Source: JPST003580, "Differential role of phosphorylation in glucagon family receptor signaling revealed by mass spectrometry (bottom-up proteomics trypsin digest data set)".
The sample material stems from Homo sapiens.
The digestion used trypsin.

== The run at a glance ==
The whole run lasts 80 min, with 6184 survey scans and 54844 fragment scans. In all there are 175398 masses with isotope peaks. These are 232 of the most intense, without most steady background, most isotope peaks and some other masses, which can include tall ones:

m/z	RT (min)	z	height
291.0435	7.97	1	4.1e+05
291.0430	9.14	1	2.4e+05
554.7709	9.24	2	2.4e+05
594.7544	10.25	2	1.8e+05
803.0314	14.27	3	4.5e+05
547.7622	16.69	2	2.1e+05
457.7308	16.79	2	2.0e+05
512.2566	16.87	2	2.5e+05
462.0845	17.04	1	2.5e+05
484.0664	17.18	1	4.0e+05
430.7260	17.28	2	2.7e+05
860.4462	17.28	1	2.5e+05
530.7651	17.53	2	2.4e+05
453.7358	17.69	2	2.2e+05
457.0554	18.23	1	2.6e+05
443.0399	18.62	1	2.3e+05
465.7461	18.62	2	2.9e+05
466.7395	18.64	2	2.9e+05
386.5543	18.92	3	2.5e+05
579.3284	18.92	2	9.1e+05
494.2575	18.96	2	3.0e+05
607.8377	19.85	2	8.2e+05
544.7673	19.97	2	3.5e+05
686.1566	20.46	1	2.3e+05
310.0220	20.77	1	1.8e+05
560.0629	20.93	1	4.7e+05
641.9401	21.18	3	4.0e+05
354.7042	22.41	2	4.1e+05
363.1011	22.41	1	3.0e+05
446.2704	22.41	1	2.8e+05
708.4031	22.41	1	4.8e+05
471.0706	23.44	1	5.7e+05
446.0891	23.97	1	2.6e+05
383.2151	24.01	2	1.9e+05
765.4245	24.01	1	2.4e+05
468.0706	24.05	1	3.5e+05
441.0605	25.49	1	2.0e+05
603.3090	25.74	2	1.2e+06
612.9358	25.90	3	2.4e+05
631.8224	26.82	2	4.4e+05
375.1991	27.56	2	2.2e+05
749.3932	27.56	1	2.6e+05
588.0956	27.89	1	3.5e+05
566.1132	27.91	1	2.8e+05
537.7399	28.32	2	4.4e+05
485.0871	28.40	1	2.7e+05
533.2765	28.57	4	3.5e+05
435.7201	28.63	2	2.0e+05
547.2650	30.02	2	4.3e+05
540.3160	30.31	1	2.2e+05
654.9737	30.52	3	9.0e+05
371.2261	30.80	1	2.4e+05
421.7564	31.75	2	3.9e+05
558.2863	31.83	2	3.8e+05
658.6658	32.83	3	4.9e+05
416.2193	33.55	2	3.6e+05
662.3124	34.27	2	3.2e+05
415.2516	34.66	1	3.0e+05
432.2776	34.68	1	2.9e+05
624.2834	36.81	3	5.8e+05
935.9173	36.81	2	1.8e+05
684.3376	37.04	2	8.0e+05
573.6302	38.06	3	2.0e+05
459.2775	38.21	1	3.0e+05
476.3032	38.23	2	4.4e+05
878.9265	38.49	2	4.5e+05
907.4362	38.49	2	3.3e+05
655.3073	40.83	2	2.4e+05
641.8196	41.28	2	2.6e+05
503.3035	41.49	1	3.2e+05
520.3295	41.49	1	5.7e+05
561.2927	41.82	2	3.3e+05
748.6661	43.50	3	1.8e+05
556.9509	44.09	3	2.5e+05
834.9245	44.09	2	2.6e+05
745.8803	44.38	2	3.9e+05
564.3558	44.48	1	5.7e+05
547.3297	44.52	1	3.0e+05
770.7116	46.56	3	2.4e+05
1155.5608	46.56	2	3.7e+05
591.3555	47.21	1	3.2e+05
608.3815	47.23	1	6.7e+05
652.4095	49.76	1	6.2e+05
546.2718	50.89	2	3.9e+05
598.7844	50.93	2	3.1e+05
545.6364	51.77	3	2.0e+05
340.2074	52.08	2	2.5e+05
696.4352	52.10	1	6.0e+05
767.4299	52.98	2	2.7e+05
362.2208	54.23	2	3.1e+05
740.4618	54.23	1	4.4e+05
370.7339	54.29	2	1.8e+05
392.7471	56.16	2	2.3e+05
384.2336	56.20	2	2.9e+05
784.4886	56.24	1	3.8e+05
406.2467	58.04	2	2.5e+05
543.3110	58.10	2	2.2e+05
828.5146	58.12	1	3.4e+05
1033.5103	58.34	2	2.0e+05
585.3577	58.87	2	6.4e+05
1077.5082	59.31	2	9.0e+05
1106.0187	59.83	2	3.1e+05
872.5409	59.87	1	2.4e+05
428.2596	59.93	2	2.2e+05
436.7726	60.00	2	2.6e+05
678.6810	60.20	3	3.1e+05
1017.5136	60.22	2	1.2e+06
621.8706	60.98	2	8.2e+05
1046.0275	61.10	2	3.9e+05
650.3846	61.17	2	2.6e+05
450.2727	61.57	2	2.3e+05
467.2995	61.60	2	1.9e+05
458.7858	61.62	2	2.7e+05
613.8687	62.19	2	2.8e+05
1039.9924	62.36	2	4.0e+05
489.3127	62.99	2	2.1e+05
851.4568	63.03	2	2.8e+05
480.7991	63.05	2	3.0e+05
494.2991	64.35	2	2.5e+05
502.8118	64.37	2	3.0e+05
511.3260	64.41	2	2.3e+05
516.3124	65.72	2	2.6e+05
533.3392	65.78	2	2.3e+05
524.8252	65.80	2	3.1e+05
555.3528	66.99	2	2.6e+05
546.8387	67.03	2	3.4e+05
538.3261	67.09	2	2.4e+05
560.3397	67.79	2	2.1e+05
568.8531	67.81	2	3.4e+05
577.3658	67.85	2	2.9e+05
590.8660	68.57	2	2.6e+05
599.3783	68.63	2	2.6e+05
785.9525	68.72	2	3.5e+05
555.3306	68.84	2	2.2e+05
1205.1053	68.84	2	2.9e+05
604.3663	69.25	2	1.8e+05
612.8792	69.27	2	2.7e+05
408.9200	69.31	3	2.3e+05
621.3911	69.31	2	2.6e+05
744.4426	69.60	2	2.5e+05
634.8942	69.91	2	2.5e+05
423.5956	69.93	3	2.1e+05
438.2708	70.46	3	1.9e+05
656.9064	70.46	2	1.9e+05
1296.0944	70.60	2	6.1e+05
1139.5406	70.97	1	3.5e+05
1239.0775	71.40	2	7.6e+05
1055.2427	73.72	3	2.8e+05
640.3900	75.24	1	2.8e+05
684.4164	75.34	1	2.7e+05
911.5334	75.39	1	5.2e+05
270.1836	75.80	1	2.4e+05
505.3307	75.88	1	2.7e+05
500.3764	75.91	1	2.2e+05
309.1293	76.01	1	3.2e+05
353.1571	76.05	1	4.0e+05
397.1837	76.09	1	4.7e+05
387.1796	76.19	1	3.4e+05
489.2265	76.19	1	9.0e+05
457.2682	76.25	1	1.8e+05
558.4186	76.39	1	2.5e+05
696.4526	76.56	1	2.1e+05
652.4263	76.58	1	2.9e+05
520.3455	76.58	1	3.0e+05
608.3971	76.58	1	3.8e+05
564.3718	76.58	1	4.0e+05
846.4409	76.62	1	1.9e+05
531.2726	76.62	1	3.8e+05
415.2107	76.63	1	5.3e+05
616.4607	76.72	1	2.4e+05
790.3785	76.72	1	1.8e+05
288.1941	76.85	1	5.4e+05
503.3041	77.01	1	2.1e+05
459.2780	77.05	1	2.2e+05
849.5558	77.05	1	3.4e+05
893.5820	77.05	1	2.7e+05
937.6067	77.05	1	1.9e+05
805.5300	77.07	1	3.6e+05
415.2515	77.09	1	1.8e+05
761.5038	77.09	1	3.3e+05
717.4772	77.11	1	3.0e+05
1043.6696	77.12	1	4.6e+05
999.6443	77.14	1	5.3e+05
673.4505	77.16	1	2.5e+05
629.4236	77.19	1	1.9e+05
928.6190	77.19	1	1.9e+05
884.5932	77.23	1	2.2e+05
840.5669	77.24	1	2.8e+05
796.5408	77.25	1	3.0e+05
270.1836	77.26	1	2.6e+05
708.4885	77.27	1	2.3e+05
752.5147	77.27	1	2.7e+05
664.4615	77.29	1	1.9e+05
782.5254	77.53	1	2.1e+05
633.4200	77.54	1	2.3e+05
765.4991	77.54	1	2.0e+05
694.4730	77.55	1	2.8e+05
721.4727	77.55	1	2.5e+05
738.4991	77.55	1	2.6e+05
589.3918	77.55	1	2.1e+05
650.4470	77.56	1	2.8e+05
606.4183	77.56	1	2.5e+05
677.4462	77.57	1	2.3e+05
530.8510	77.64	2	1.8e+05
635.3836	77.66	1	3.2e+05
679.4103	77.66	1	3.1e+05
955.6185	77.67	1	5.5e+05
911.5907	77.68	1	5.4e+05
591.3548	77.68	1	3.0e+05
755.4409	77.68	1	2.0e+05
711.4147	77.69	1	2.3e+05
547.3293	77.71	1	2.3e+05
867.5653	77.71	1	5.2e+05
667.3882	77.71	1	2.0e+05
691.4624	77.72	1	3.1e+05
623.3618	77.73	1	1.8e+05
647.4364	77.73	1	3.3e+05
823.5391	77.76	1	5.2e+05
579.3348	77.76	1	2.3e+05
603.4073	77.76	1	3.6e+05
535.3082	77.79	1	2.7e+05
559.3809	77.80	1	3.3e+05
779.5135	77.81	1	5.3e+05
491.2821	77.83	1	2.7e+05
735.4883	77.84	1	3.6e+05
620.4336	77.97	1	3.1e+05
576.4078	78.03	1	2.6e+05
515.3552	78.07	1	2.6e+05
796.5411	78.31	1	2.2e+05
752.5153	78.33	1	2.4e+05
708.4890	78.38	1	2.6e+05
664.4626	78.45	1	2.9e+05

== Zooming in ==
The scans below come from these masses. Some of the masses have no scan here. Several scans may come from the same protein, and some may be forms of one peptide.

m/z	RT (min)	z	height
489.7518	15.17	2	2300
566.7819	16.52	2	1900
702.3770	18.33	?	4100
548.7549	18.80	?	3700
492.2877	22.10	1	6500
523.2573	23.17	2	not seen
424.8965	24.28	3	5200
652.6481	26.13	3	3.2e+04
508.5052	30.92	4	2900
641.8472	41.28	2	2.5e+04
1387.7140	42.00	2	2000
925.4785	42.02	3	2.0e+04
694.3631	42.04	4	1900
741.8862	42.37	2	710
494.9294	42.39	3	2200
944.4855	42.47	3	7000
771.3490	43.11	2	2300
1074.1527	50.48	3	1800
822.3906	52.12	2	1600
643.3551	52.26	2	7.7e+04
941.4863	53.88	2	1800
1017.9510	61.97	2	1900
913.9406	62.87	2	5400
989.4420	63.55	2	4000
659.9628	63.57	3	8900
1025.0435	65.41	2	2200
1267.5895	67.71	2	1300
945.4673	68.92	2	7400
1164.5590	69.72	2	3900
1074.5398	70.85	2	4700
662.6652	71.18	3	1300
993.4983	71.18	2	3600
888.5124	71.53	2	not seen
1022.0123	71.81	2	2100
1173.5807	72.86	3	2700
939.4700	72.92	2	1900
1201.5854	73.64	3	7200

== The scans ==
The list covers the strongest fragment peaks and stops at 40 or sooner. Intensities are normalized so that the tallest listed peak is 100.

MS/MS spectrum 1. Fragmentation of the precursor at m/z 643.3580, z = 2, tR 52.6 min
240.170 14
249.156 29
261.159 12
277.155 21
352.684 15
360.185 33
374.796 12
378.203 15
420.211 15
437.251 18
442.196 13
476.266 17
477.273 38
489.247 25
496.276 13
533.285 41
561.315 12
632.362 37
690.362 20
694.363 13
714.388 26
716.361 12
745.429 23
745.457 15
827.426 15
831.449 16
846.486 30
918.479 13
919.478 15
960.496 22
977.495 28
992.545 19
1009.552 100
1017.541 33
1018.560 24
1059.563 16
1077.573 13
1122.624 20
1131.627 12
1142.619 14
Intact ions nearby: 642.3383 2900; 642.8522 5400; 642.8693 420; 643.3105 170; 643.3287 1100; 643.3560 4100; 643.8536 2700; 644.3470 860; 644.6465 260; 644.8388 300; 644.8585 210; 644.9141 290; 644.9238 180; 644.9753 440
Likeliest peptide: IYTYLLEKSR
Confidence: 90%
Other contenders: none
Ions assigned: [(277.155, "b2+"), (378.203, "b3+"), (745.457, "y6+"), (992.545, "y8-NH3+")]

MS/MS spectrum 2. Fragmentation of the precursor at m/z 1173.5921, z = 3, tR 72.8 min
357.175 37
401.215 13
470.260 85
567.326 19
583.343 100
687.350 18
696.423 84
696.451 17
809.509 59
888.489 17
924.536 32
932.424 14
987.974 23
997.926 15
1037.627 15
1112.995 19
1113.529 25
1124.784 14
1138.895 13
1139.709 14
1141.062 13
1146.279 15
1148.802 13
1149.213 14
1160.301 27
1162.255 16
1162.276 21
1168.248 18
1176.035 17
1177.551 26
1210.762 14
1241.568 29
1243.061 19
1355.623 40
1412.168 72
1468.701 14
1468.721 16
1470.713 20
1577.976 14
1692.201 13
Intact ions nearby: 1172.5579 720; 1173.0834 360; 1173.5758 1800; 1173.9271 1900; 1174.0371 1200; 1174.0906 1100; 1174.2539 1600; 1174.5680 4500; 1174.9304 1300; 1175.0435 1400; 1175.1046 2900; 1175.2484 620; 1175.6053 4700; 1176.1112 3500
Likeliest peptide: DQILLLIDIEQSYINTNHEDFIGFANAQQR
Confidence: 90%
Other contenders: none
Ions assigned: [(357.175, "b3+"), (470.260, "b4+"), (583.343, "b5+"), (687.350, "y6+"), (696.423, "b6+"), (809.509, "b7+"), (924.536, "b8+"), (987.974, "y17++"), (1037.627, "b9+"), (1241.568, "y21++"), (1355.623, "y23++"), (1412.168, "y24++"), (1468.721, "y25++")]

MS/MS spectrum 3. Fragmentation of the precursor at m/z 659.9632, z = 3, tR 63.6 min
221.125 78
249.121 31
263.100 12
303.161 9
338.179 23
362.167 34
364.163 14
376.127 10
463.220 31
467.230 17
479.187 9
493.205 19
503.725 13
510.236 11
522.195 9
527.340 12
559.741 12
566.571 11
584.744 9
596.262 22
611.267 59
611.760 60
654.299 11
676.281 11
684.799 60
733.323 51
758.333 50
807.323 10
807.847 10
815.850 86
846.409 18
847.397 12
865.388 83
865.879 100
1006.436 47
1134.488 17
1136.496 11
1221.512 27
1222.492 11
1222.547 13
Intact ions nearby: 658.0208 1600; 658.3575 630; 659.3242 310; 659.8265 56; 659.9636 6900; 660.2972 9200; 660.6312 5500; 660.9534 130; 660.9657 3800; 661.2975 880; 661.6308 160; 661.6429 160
Likeliest peptide: TFVDFFSQC[Carbamidomethyl]LHEEYR
Confidence: 99%
Other contenders: none
Ions assigned: [(221.125, "a2+"), (249.121, "b2+"), (263.100, "internal DF"), (338.179, "y2+"), (362.167, "internal FVD"), (376.127, "internal SQC[Carbamidomethyl]"), (463.220, "b4+"), (467.230, "y3+"), (503.725, "y7++"), (510.236, "internal FFSQ"), (596.262, "y4+"), (611.267, "y9++"), (654.299, "prec-NH3+++"), (676.281, "y10-NH3++"), (684.799, "y10++"), (733.323, "y5+"), (758.333, "y11++"), (807.323, "y12-NH3++"), (815.850, "y12++"), (846.409, "y6+"), (865.388, "y13++"), (1006.436, "y7+"), (1134.488, "y8+"), (1221.512, "y9+")]

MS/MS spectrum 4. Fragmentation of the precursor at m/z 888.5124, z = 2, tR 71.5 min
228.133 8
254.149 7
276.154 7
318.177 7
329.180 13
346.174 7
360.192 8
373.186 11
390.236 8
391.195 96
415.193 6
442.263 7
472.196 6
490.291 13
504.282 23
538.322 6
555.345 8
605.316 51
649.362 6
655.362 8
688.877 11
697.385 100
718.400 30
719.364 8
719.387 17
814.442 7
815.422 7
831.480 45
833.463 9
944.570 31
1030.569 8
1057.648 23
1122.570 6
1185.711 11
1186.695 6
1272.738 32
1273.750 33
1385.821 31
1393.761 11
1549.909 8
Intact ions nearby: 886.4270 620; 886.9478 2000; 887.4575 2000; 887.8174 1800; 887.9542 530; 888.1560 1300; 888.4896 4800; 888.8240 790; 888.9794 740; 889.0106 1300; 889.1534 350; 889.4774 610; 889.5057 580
Likeliest peptide: NLYLSQLIILDTLEK
Confidence: 99%
Other contenders: none
Ions assigned: [(228.133, "b2+"), (276.154, "y2+"), (329.180, "internal LSQ"), (373.186, "b3-H2O+"), (390.236, "internal LYL"), (391.195, "b3+"), (442.263, "internal LSQL"), (490.291, "y4+"), (504.282, "b4+"), (605.316, "y5+"), (718.400, "y6+"), (719.364, "b6+"), (814.442, "b7-H2O+"), (815.422, "b7-NH3+"), (831.480, "y7+"), (944.570, "y8+"), (1057.648, "y9+"), (1185.711, "y10+"), (1272.738, "y11+"), (1273.750, "y11+ isotope"), (1385.821, "y12+")]

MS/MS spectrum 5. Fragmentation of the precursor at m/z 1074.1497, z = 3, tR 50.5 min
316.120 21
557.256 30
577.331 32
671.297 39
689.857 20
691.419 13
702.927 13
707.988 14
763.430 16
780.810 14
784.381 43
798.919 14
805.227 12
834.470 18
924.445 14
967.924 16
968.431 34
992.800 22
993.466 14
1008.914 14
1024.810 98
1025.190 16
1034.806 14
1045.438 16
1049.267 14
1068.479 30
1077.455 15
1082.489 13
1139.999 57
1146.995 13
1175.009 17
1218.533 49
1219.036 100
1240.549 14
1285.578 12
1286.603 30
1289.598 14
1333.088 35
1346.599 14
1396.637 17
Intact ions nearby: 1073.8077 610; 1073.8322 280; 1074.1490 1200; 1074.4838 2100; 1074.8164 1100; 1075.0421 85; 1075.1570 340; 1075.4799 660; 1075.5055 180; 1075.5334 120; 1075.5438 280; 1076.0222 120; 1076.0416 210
Likeliest peptide: DEALQNISADDLPDSASQAAHPQ[Deamidated]DSAFSYR
Confidence: 40%
Other contenders: DEALQNISADDLPDSASQ[Deamidated]AAHPQDSAFSYR (confidence 35%)
Same sequence; the site is what is uncertain.
Ions assigned for the first candidate: [(316.120, "b3+"), (557.256, "b5+"), (671.297, "b6+"), (784.381, "b7+"), (924.445, "b9-H2O+"), (968.431, "y18++"), (992.800, "y28+++"), (1068.479, "prec-NH3+++"), (1082.489, "y20++"), (1139.999, "y21++"), (1219.036, "y23++"), (1285.578, "b12+"), (1396.637, "y26++")]

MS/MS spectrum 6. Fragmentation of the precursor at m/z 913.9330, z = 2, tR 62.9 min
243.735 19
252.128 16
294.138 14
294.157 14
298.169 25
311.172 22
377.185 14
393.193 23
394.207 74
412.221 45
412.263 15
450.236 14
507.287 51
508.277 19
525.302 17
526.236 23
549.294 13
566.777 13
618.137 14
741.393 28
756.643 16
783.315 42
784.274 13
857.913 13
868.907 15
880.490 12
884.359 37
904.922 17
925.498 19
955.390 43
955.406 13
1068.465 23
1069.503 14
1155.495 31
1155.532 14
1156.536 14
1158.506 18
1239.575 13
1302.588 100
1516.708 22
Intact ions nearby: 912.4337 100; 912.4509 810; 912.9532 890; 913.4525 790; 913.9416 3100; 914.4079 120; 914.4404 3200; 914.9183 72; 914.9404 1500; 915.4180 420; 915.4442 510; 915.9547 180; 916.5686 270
Likeliest peptide: NPVTIFSLATNEM[Oxidation]W[Dioxidation]R
Confidence: 85%
Other contenders: none
Ions assigned: [(311.172, "b3+"), (393.193, "y2+"), (394.207, "b4-H2O+"), (412.221, "b4+"), (507.287, "b5-H2O+"), (508.277, "b5-NH3+"), (525.302, "b5+"), (526.236, "y8-NH3++"), (741.393, "b7-H2O+"), (783.315, "y5+"), (884.359, "y6+"), (904.922, "prec-H2O++"), (925.498, "b9-H2O+"), (955.390, "y7+"), (1068.465, "y8+"), (1155.495, "y9+"), (1302.588, "y10+"), (1516.708, "y12+")]

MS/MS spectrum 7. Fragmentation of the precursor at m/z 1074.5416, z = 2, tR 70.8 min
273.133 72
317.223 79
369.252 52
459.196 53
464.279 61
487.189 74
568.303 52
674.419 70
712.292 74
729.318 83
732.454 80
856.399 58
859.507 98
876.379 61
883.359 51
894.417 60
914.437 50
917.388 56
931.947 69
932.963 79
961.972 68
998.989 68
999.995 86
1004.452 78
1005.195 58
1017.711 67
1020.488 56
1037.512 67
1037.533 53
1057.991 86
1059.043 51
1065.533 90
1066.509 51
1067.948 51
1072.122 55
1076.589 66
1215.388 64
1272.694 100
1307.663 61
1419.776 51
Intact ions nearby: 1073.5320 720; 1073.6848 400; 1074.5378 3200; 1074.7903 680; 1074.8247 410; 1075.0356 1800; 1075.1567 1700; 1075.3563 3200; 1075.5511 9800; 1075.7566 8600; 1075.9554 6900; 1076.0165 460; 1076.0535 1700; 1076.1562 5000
Likeliest peptide: [Carbamidomethyl]-GWGELEFGAGDLQGPLFGLK
Confidence: 35%
Other contenders: none
Ions assigned: [(273.133, "a2+"), (317.223, "y3+"), (459.196, "a4+"), (464.279, "y4+"), (487.189, "b4+"), (674.419, "y6+"), (729.318, "b6+"), (859.507, "y8+"), (876.379, "b7+"), (1004.452, "b9+"), (1065.533, "prec-H2O++"), (1272.694, "y13+"), (1419.776, "y14+")]

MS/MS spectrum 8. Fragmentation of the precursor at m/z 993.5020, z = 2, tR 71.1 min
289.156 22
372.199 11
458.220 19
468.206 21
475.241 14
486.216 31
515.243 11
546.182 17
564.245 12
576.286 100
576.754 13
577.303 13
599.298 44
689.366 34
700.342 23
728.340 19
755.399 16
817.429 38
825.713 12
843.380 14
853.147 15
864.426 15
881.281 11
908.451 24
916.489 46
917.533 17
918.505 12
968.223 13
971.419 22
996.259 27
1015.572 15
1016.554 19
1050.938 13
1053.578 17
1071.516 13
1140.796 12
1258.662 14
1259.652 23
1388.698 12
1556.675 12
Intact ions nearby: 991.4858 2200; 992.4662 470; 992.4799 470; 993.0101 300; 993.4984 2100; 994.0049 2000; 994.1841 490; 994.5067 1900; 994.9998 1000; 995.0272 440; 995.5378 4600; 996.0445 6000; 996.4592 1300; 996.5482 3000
Likeliest peptide: GLAEDIENEVVQITWNR
Confidence: 99%
Other contenders: none
Ions assigned: [(289.156, "y2+"), (458.220, "y3-NH3+"), (468.206, "b5-H2O+"), (475.241, "y3+"), (486.216, "b5+"), (576.286, "y4+"), (599.298, "b6+"), (689.366, "y5+"), (700.342, "a7+"), (728.340, "b7+"), (817.429, "y6+"), (864.426, "y14-NH3++"), (908.451, "y15++"), (916.489, "y7+"), (971.419, "b9+"), (1015.572, "y8+"), (1258.662, "y10+")]

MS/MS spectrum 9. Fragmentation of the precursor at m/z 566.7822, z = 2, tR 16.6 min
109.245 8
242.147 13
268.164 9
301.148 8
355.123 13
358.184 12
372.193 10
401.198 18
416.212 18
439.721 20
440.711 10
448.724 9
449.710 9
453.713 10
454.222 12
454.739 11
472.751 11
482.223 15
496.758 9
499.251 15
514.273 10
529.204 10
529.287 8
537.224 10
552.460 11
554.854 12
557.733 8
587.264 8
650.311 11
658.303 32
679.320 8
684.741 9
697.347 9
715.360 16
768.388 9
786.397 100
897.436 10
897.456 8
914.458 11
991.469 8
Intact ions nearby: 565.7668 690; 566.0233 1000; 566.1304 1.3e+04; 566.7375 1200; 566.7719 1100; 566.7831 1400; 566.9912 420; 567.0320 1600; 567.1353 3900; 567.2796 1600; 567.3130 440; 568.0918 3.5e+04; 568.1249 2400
Likeliest peptide: unidentified

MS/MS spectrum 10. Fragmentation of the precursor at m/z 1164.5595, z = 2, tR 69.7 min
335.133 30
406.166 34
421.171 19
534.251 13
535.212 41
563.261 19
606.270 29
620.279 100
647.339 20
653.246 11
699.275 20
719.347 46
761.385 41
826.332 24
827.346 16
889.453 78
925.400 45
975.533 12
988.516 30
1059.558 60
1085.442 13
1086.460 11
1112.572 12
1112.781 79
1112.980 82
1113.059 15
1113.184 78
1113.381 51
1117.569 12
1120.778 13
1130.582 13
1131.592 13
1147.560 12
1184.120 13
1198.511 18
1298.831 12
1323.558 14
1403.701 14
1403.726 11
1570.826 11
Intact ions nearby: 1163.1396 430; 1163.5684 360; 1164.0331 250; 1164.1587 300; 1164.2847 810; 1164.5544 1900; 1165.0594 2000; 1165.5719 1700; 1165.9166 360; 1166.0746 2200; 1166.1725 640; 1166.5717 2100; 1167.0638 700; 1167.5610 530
Likeliest peptide: [Carbamidomethyl]-NYAEYQVC[Carbamidomethyl]LAAVGLVGDLC[Carbamidomethyl]R
Confidence: 75%
Other contenders: none
Ions assigned: [(335.133, "b2+"), (406.166, "b3+"), (421.171, "internal EYQ"), (535.212, "b4+"), (563.261, "y4+"), (620.279, "y5+"), (719.347, "y6+"), (826.332, "b6+"), (889.453, "y8+"), (925.400, "b7+"), (988.516, "y9+"), (1059.558, "y10+"), (1085.442, "b8+"), (1112.572, "y11-H2O+"), (1130.582, "y11+"), (1131.592, "y11+ isotope"), (1198.511, "b9+"), (1323.558, "b11-NH3+"), (1403.701, "y13+")]

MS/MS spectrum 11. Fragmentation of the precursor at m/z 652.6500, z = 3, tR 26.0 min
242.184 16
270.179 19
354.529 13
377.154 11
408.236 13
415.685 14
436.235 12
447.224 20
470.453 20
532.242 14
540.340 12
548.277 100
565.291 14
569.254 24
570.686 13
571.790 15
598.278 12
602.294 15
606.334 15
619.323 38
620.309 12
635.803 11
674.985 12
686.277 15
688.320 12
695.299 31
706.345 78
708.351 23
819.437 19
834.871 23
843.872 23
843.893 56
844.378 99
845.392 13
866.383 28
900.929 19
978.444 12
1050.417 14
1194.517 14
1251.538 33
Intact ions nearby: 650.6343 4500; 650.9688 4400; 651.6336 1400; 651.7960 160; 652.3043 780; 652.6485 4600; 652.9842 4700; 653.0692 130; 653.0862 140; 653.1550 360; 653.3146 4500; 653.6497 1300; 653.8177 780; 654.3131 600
Likeliest peptide: [Carbamidomethyl]-VLGQLHGGPSSC[Carbamidomethyl]SATGTNR
Confidence: 55%
Other contenders: none
Ions assigned: [(242.184, "a2+"), (270.179, "b2+"), (447.224, "y4+"), (548.277, "y5+"), (569.254, "y11++"), (602.294, "y6-NH3+"), (619.323, "y6+"), (686.277, "y14-NH3++"), (706.345, "y7+"), (819.437, "b8+"), (834.871, "y17-H2O++"), (843.893, "y17++"), (866.383, "y8+"), (1194.517, "y12+"), (1251.538, "y13+")]

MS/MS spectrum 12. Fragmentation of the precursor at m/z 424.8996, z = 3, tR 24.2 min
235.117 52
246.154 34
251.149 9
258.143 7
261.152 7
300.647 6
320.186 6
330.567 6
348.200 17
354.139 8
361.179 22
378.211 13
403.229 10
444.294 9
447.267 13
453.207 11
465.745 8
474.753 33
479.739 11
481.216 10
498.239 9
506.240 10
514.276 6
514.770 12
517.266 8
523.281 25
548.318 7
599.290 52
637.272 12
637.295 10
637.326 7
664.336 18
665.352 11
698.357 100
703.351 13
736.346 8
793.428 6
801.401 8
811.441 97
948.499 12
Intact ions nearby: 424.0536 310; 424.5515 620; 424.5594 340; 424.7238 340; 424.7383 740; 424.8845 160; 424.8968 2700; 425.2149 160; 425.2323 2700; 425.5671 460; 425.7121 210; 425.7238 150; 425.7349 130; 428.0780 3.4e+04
Likeliest peptide: [Carbamidomethyl]-GIPHLVTHDAR
Confidence: 65%
Other contenders: none
Ions assigned: [(235.117, "internal PH"), (246.154, "y2+"), (251.149, "internal HL"), (348.200, "internal IPH"), (354.139, "internal THD"), (361.179, "y3+"), (447.267, "internal PHLV"), (453.207, "internal VTHD"), (465.745, "y8-H2O++"), (474.753, "y8++"), (481.216, "y4-NH3+"), (498.239, "y4+"), (514.276, "b9++"), (514.770, "y9-NH3++"), (523.281, "y9++"), (548.318, "internal PHLVT"), (599.290, "y5+"), (698.357, "y6+"), (793.428, "y7-H2O+"), (811.441, "y7+"), (948.499, "y8+")]

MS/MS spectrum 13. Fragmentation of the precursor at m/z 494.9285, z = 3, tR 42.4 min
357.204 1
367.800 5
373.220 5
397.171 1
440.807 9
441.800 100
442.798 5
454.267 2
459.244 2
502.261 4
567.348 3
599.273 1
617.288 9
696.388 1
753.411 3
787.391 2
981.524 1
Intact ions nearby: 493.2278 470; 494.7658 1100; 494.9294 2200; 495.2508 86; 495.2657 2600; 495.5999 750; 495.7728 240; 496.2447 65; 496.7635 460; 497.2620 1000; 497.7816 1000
Likeliest peptide: KLDPLEGLDEPTR
Confidence: 99%
Other contenders: none
Ions assigned: [(373.220, "y3+"), (454.267, "b4+"), (502.261, "y4+"), (567.348, "b5+"), (599.273, "y5-H2O+"), (617.288, "y5+"), (696.388, "b6+"), (753.411, "b7+"), (787.391, "y7+"), (981.524, "b9+")]

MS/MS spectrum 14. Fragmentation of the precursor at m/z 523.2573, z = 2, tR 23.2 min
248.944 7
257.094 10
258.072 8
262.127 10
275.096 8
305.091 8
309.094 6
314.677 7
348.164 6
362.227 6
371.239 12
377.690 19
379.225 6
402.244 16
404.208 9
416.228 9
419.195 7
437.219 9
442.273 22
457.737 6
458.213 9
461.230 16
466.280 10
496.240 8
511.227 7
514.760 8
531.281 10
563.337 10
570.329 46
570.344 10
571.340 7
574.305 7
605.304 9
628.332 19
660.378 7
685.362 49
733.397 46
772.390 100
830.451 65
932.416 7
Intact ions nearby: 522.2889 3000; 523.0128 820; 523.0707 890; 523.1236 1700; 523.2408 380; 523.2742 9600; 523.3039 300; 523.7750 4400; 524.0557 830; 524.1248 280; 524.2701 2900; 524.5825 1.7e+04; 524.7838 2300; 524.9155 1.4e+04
Likeliest peptide: LC[Carbamidomethyl]SGPEGGLR
Confidence: 99%
Other contenders: none
Ions assigned: [(305.091, "internal C[Carbamidomethyl]SG"), (314.677, "y6++"), (377.690, "y8-H2O++"), (402.244, "y4+"), (531.281, "y5+"), (628.332, "y6+"), (685.362, "y7+"), (772.390, "y8+"), (932.416, "y9+")]

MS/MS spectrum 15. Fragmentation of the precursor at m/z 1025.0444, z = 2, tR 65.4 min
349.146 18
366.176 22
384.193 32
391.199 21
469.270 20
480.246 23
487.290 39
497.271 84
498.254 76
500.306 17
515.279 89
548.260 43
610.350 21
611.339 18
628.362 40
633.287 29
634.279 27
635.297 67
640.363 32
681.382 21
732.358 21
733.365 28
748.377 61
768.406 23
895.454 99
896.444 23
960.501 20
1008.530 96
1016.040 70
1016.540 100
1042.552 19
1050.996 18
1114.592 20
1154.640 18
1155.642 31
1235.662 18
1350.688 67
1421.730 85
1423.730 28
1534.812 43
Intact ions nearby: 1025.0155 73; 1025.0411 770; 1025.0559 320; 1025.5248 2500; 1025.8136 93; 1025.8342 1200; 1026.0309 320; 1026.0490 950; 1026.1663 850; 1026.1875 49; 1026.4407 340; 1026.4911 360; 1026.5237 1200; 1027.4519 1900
Likeliest peptide: QATTIIADNIIFLSD[Carbamidomethyl]QTK
Confidence: 65%
Other contenders: none
Ions assigned: [(384.193, "b4-H2O+"), (497.271, "b5-H2O+"), (498.254, "b5-NH3+"), (515.279, "b5+"), (548.260, "y4+"), (610.350, "b6-H2O+"), (611.339, "b6-NH3+"), (628.362, "b6+"), (635.297, "y5+"), (681.382, "b7-H2O+"), (748.377, "y6+"), (895.454, "y7+"), (1008.530, "y8+"), (1016.040, "prec-H2O++"), (1016.540, "prec-NH3++"), (1154.640, "b11+"), (1235.662, "y10+"), (1350.688, "y11+"), (1421.730, "y12+"), (1534.812, "y13+")]

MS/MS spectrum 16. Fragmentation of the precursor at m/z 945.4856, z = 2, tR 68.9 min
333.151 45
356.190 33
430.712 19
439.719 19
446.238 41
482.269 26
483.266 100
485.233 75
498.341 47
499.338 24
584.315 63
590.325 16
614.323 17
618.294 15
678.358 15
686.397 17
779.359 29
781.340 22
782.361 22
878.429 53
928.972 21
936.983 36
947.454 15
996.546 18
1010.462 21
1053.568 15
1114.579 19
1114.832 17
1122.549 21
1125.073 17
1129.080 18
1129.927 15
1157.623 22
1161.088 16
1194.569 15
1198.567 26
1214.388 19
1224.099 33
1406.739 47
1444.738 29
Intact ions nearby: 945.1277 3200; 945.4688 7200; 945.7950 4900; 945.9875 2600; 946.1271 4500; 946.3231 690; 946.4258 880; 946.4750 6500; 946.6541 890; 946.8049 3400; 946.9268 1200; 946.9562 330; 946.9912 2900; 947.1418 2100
Likeliest peptide: [Carbamidomethyl]-FQIGDYLDIAITPPNR
Confidence: 75%
Other contenders: none
Ions assigned: [(333.151, "b2+"), (446.238, "b3+"), (483.266, "y4+"), (584.315, "y5+"), (618.294, "b5+"), (781.340, "b6+"), (936.983, "prec-NH3++"), (996.546, "y9+"), (1122.549, "b9+"), (1444.738, "y13+")]

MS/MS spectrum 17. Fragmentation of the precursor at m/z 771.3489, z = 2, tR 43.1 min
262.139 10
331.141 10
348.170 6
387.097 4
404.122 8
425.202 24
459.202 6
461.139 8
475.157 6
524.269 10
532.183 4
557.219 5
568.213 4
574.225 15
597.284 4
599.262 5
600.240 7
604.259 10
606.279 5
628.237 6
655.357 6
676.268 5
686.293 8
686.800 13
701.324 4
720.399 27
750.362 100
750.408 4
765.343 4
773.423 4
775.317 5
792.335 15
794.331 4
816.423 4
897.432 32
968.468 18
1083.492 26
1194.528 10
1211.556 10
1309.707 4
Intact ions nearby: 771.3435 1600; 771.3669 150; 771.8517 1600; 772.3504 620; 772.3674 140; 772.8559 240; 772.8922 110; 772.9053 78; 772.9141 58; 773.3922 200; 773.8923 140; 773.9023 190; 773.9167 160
Likeliest peptide: LGC[Carbamidomethyl]QDAFPEVYDK
Confidence: 99%
Other contenders: none
Ions assigned: [(262.139, "y2+"), (331.141, "b3+"), (404.122, "internal C[Carbamidomethyl]QD"), (425.202, "y3+"), (459.202, "b4+"), (475.157, "internal C[Carbamidomethyl]QDA"), (524.269, "y4+"), (574.225, "b5+"), (604.259, "internal PEVYD"), (606.279, "y10++"), (628.237, "b6-NH3+"), (686.293, "y11++"), (686.800, "y11++ isotope"), (750.362, "y6+"), (792.335, "b7+"), (897.432, "y7+"), (968.468, "y8+"), (1083.492, "y9+"), (1194.528, "y10-NH3+"), (1211.556, "y10+")]

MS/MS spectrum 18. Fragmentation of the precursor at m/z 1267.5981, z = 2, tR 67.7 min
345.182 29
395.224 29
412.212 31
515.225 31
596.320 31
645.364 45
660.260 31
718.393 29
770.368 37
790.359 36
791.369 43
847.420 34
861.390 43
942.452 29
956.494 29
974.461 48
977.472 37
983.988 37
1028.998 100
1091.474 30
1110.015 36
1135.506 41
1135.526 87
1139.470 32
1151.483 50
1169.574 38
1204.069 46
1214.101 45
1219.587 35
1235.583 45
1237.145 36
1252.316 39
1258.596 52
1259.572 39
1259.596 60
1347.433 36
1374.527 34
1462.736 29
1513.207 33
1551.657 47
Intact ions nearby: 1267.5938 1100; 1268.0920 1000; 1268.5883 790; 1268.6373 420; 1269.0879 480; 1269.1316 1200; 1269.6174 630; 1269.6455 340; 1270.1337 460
Likeliest peptide: FTDDPTLAIC[Carbamidomethyl]NDSGGSVFELTFK
Confidence: 60%
Other contenders: none
Ions assigned: [(395.224, "y3+"), (790.359, "b7+"), (861.390, "b8+"), (1258.596, "prec-H2O++")]

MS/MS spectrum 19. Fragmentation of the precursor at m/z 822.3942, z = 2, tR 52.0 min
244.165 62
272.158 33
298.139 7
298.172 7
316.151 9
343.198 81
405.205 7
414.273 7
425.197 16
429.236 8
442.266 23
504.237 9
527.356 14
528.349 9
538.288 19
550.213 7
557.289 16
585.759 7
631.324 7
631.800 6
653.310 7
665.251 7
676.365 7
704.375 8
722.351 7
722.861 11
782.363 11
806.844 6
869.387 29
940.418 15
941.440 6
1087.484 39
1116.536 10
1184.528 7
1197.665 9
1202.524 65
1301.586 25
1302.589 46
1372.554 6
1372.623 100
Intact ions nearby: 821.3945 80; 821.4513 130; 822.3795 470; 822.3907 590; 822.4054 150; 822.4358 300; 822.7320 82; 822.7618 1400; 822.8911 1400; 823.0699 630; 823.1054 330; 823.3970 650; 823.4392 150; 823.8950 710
Likeliest peptide: [Carbamidomethyl]-TIAVDFASEDIYDK
Confidence: 70%
Other contenders: none
Ions assigned: [(244.165, "a2+"), (272.158, "b2+"), (343.198, "b3+"), (414.273, "a4+"), (425.197, "y3+"), (442.266, "b4+"), (538.288, "y4+"), (557.289, "b5+"), (653.310, "y5+"), (676.365, "a6+"), (704.375, "b6+"), (782.363, "y6+"), (869.387, "y7+"), (940.418, "y8+"), (1087.484, "y9+"), (1184.528, "y10-H2O+"), (1202.524, "y10+"), (1301.586, "y11+"), (1372.623, "y12+")]

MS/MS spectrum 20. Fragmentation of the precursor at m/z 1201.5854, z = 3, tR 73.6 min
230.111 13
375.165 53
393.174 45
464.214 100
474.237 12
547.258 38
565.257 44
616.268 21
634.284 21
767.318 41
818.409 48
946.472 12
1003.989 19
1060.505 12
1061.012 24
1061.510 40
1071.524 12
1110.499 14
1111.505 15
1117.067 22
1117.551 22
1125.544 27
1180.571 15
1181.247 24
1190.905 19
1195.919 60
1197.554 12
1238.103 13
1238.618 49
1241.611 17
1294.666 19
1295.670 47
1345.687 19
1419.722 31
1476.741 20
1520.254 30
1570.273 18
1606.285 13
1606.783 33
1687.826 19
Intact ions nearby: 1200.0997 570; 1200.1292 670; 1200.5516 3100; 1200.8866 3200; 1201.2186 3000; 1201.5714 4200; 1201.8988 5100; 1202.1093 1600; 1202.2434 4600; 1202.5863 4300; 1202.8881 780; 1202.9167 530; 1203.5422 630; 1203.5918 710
Likeliest peptide: [Carbamidomethyl]-ATYATSDFTLLELNNAANPAFNLFWAGWDRR
Confidence: 40%
Other contenders: none
Ions assigned: [(230.111, "b2+"), (375.165, "b3-H2O+"), (393.174, "b3+"), (464.214, "b4+"), (547.258, "b5-H2O+"), (565.257, "b5+"), (634.284, "b6-H2O+"), (767.318, "b7+"), (818.409, "y13++"), (946.472, "y7+"), (1060.505, "y18++"), (1061.012, "y18++ isotope"), (1061.510, "y18++ 2nd isotope"), (1110.499, "b10-H2O+"), (1111.505, "b10-H2O+ isotope"), (1117.067, "y19++"), (1195.919, "prec-NH3+++"), (1238.103, "y21++"), (1241.611, "b11+"), (1294.666, "y22++"), (1570.273, "y27++")]

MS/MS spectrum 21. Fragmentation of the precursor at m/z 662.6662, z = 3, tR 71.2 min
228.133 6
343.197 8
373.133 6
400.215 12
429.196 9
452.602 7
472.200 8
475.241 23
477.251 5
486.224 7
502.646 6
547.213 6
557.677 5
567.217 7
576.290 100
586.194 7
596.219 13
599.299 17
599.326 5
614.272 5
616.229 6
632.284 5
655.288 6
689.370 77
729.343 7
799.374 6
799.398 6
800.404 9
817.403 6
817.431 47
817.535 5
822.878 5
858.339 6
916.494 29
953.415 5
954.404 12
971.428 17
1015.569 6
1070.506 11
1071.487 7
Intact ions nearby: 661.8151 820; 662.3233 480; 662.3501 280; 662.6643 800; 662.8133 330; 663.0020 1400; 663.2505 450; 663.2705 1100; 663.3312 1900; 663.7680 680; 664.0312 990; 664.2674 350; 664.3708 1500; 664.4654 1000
Same neutral mass as scan 8, at another charge and at about the same time. Recurring here: scan 8's b6+, b9+, y3+, y4+, y5+, y6+, y7+ and y8+.
Likeliest peptide: GLAEDIENEVVQITWNR
Confidence: 99%
Other contenders: none
Ions assigned: [(228.133, "internal VQ"), (343.197, "internal QIT"), (373.133, "internal ENE"), (400.215, "y6-H2O++"), (429.196, "internal LAED"), (472.200, "internal DIEN"), (475.241, "y3+"), (486.224, "b5+"), (576.290, "y4+"), (599.299, "b6+"), (689.370, "y5+"), (799.398, "y13-H2O++"), (800.404, "y6-NH3+"), (817.431, "y6+"), (916.494, "y7+"), (953.415, "b9-H2O+"), (954.404, "b9-NH3+"), (971.428, "b9+"), (1015.569, "y8+"), (1070.506, "b10+")]

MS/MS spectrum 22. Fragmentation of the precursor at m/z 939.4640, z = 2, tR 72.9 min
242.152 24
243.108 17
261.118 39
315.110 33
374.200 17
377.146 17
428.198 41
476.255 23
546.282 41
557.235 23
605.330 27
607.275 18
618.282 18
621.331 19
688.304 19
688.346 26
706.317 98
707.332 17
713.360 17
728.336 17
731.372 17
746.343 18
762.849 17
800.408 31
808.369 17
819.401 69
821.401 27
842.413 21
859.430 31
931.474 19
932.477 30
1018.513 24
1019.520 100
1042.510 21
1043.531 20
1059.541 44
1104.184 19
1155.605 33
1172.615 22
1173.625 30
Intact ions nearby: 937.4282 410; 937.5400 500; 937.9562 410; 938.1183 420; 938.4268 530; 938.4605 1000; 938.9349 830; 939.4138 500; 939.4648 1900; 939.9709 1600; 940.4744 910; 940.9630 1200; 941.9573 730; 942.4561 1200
Likeliest peptide: IQFNDLQSLLC[Carbamidomethyl]ATLQN
Confidence: 99%
Other contenders: none
Ions assigned: [(242.152, "b2+"), (243.108, "y2-H2O+"), (261.118, "y2+"), (374.200, "y3+"), (377.146, "internal FND"), (546.282, "y5+"), (618.282, "b5+"), (688.304, "y6-H2O+"), (706.317, "y6+"), (713.360, "b6-H2O+"), (731.372, "b6+"), (819.401, "y7+"), (842.413, "b7-NH3+"), (859.430, "b7+"), (932.477, "y8+"), (1019.520, "y9+"), (1042.510, "b9-NH3+"), (1059.541, "b9+"), (1155.605, "b10-NH3+"), (1172.615, "b10+"), (1173.625, "b10+ isotope")]

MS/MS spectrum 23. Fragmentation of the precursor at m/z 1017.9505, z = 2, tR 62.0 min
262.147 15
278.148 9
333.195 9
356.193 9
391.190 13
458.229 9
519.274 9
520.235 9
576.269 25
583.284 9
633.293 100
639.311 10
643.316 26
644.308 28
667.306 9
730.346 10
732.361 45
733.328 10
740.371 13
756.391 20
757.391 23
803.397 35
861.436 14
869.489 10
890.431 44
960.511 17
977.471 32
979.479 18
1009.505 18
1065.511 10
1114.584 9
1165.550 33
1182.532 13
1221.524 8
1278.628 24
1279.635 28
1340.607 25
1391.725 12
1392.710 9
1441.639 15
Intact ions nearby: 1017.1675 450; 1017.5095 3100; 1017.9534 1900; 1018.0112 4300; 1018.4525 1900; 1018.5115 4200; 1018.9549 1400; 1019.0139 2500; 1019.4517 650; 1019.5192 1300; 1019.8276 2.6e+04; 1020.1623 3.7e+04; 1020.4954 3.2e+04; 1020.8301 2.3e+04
Likeliest peptide: [Carbamidomethyl]-TFVDFFSQC[Carbamidomethyl]LHEEYR
Confidence: 35%
Other contenders: none
Ions assigned: [(278.148, "a2+"), (520.235, "b4+"), (639.311, "a5+"), (667.306, "b5+"), (733.328, "y5+"), (1221.524, "y9+")]

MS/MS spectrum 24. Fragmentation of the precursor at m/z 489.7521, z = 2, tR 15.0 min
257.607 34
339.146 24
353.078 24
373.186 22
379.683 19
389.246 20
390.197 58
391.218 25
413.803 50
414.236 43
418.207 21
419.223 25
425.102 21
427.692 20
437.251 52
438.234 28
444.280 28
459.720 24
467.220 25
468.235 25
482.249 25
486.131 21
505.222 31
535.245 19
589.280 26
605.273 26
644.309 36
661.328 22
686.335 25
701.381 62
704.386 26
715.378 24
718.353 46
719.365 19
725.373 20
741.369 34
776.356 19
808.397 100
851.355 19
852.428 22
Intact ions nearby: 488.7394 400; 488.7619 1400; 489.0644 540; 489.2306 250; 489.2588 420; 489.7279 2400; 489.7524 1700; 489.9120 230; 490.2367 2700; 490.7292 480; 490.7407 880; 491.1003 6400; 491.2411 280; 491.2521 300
Likeliest peptide: [Carbamidomethyl]-IFRDEGGK
Confidence: 80%
Other contenders: none
Ions assigned: [(390.197, "y4+"), (505.222, "y5+"), (661.328, "y6+"), (718.353, "b5+"), (808.397, "y7+")]

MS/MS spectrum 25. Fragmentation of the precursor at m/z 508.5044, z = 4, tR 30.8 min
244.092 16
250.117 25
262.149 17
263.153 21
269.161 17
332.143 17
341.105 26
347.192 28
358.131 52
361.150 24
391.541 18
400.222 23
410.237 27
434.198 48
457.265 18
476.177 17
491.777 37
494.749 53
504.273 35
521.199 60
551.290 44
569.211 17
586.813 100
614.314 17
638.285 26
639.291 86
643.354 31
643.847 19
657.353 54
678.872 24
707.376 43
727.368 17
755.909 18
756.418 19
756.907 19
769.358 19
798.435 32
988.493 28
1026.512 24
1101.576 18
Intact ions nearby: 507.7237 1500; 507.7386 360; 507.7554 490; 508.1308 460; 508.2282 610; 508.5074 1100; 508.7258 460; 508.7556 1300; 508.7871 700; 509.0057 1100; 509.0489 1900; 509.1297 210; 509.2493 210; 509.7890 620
Likeliest peptide: DQNYPGAIAIH[Carbamidomethyl]HPNVAEK
Confidence: 35%
Other contenders: DQNYPGAIAIHH[Carbamidomethyl]PNVAEK (confidence 35%)
Same sequence; the site is what is uncertain.
Ions assigned for the first candidate: [(244.092, "b2+"), (332.143, "internal H[Carbamidomethyl]H"), (341.105, "b3-NH3+"), (347.192, "y3+"), (358.131, "b3+"), (391.541, "y10+++"), (410.237, "internal PGAIA"), (494.749, "y8++"), (504.273, "y14+++"), (521.199, "b4+"), (551.290, "y9++"), (586.813, "y10++"), (643.354, "y11++"), (657.353, "y6+"), (678.872, "y12++"), (707.376, "y13++"), (755.909, "y14++"), (988.493, "y8+"), (1101.576, "y9+")]

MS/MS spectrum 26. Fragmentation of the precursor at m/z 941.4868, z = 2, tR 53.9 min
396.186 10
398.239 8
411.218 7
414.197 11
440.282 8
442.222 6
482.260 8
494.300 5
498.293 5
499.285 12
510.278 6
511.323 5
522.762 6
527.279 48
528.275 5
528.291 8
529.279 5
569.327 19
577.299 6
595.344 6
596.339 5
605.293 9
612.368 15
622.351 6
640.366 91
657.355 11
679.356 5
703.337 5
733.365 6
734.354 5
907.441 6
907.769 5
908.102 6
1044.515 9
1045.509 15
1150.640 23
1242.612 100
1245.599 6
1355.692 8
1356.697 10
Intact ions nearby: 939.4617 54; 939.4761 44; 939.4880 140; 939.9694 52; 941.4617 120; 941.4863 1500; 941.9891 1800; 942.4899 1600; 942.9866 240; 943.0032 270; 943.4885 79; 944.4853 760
Likeliest peptide: EAAAALLPTPPC[Carbamidomethyl]ESLVSR
Confidence: 60%
Other contenders: none
Ions assigned: [(396.186, "b5-H2O+"), (414.197, "b5+"), (499.285, "a6+"), (522.762, "y9++"), (527.279, "b6+"), (612.368, "a7+"), (622.351, "b7-H2O+"), (640.366, "b7+"), (1044.515, "y9+"), (1242.612, "y11+"), (1355.692, "y12+"), (1356.697, "y12+ isotope")]

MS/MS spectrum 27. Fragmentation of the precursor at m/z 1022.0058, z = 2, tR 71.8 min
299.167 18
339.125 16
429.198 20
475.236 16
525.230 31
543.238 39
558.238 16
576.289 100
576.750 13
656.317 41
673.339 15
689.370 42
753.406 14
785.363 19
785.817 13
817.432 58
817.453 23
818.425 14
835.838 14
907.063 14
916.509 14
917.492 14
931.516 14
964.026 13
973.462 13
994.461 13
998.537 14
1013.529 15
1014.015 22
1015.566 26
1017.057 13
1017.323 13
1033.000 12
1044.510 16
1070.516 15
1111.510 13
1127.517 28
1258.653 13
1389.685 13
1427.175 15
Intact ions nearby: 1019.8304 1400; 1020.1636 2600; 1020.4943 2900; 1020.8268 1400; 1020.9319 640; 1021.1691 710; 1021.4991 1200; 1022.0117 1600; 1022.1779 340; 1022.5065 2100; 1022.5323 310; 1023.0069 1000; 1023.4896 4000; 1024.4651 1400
Relative to scan 8, the neutral mass is about 57.01 Da heavier. The peaks in common include that scan's y3+, y4+, y5+, y6+, y7+, y8+ and y10+. Shifted by that mass: scan 8's b6+ to 656.317, b7+ to 785.363.
Likeliest peptide: [Carbamidomethyl]-GLAEDIENEVVQITWNR
Confidence: 75%
Other contenders: none
Ions assigned: [(299.167, "b3+"), (429.198, "internal LAED"), (475.236, "y3+"), (525.230, "b5-H2O+"), (543.238, "b5+"), (576.289, "y4+"), (656.317, "b6+"), (689.370, "y5+"), (785.363, "b7+"), (817.432, "y6+"), (916.509, "y7+"), (998.537, "y8-NH3+"), (1015.566, "y8+"), (1127.517, "b10+"), (1258.653, "y10+")]

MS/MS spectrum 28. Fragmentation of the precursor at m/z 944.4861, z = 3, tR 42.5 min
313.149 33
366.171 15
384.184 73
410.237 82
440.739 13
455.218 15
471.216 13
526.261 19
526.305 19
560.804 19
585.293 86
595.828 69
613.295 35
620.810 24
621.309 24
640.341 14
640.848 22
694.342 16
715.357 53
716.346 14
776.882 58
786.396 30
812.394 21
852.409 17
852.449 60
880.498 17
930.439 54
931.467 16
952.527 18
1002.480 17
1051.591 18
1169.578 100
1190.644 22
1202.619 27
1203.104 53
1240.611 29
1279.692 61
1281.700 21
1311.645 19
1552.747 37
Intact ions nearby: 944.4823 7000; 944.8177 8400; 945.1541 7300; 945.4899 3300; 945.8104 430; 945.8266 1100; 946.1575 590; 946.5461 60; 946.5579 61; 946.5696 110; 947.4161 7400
Likeliest peptide: no confident match

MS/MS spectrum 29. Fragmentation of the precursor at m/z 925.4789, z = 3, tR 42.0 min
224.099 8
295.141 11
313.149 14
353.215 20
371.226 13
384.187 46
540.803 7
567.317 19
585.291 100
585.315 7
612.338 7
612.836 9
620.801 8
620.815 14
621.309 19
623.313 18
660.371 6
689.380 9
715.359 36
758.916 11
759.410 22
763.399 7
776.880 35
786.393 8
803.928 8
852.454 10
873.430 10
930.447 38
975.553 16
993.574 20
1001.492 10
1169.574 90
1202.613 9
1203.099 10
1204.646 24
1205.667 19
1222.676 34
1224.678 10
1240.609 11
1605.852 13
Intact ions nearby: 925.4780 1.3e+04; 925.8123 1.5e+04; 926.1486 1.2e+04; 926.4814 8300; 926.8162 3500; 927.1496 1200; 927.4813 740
Likeliest peptide: LASVPAGGAVAVSAAPGSAAPAAGSAPAAAEEK
Confidence: 90%
Other contenders: none
Ions assigned: [(313.149, "internal APGS"), (353.215, "b4-H2O+"), (371.226, "b4+"), (384.187, "internal PGSAA"), (585.291, "y13++"), (620.815, "y14++"), (715.359, "y7+"), (776.880, "y18++"), (786.393, "y8+"), (873.430, "y9+"), (930.447, "y10+"), (975.553, "b12-H2O+"), (993.574, "b12+"), (1001.492, "y11+"), (1169.574, "y13+"), (1202.613, "y29++"), (1204.646, "b15-H2O+"), (1222.676, "b15+"), (1240.609, "y14+"), (1605.852, "b20+")]

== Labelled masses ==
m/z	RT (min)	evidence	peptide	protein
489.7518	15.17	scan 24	[Carbamidomethyl]-IFRDEGGK (uncertain)	SLC25A6, if the peptide is right
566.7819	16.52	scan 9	unlabelled	-
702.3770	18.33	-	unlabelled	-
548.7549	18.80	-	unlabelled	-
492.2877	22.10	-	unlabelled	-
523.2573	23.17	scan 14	LC[Carbamidomethyl]SGPEGGLR	ZZEF1
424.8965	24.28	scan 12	[Carbamidomethyl]-GIPHLVTHDAR (uncertain)	RPS4X (or a close relative), if the peptide is right
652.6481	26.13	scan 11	[Carbamidomethyl]-VLGQLHGGPSSC[Carbamidomethyl]SATGTNR (uncertain)	Protease 1 (P15636) of Achromobacter lyticus, a contaminant, if the peptide is right
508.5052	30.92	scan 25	DQNYPGAIAIH[Carbamidomethyl]HPNVAEK (only a guess)	Protease 1 (P15636) of Achromobacter lyticus, a contaminant, if the peptide is right
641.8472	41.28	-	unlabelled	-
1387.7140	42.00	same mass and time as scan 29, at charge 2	LASVPAGGAVAVSAAPGSAAPAAGSAPAAAEEK	RPLP2
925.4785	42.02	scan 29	LASVPAGGAVAVSAAPGSAAPAAGSAPAAAEEK	RPLP2
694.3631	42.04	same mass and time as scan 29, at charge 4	LASVPAGGAVAVSAAPGSAAPAAGSAPAAAEEK	RPLP2
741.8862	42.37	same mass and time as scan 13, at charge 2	KLDPLEGLDEPTR	ZZEF1
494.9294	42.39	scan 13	KLDPLEGLDEPTR	ZZEF1
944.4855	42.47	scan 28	unlabelled	-
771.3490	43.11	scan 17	LGC[Carbamidomethyl]QDAFPEVYDK	DHCR24
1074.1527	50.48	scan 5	DEALQNISADDLPDSASQAAHPQ[Deamidated]DSAFSYR (only a guess)	GAPVD1, if the peptide is right
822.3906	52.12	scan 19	[Carbamidomethyl]-TIAVDFASEDIYDK (uncertain)	HSD17B12, if the peptide is right
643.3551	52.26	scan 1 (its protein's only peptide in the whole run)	IYTYLLEKSR	MYO16 (rests on one peptide)
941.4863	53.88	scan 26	EAAAALLPTPPC[Carbamidomethyl]ESLVSR (uncertain)	ZZEF1, if the peptide is right
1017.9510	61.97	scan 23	[Carbamidomethyl]-TFVDFFSQC[Carbamidomethyl]LHEEYR (only a guess)	HSD17B12, if the peptide is right
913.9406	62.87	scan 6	NPVTIFSLATNEM[Oxidation]W[Dioxidation]R	SSBP1
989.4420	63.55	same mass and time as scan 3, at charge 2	TFVDFFSQC[Carbamidomethyl]LHEEYR	HSD17B12
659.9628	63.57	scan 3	TFVDFFSQC[Carbamidomethyl]LHEEYR	HSD17B12
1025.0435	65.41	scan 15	QATTIIADNIIFLSD[Carbamidomethyl]QTK (uncertain)	SSBP1, if the peptide is right
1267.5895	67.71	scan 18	FTDDPTLAIC[Carbamidomethyl]NDSGGSVFELTFK (uncertain)	VPS8, if the peptide is right
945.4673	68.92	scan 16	[Carbamidomethyl]-FQIGDYLDIAITPPNR (uncertain)	SAP18, if the peptide is right
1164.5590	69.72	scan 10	[Carbamidomethyl]-NYAEYQVC[Carbamidomethyl]LAAVGLVGDLC[Carbamidomethyl]R (uncertain)	KPNB1, if the peptide is right
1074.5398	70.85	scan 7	[Carbamidomethyl]-GWGELEFGAGDLQGPLFGLK (only a guess)	DNAJC11, if the peptide is right
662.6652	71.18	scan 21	GLAEDIENEVVQITWNR	EFTUD2
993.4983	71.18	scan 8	GLAEDIENEVVQITWNR	EFTUD2
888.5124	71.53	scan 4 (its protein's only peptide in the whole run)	NLYLSQLIILDTLEK	NF1 (rests on one peptide)
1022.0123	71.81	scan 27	[Carbamidomethyl]-GLAEDIENEVVQITWNR (uncertain)	EFTUD2, if the peptide is right
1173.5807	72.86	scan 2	DQILLLIDIEQSYINTNHEDFIGFANAQQR	DNM2
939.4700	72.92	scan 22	IQFNDLQSLLC[Carbamidomethyl]ATLQN	KPNB1
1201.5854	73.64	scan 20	[Carbamidomethyl]-ATYATSDFTLLELNNAANPAFNLFWAGWDRR (only a guess)	Protease 1 (P15636) of Achromobacter lyticus, a contaminant, if the peptide is right

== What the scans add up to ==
- Scans 13 and 14: 2 peptides of Zinc finger ZZ-type and EF-hand domain-containing protein 1 (ZZEF1, O43149). These scans cover residues 1068-1077 and 2452-2464 of its 2961 residues. Scan 26 may belong here too.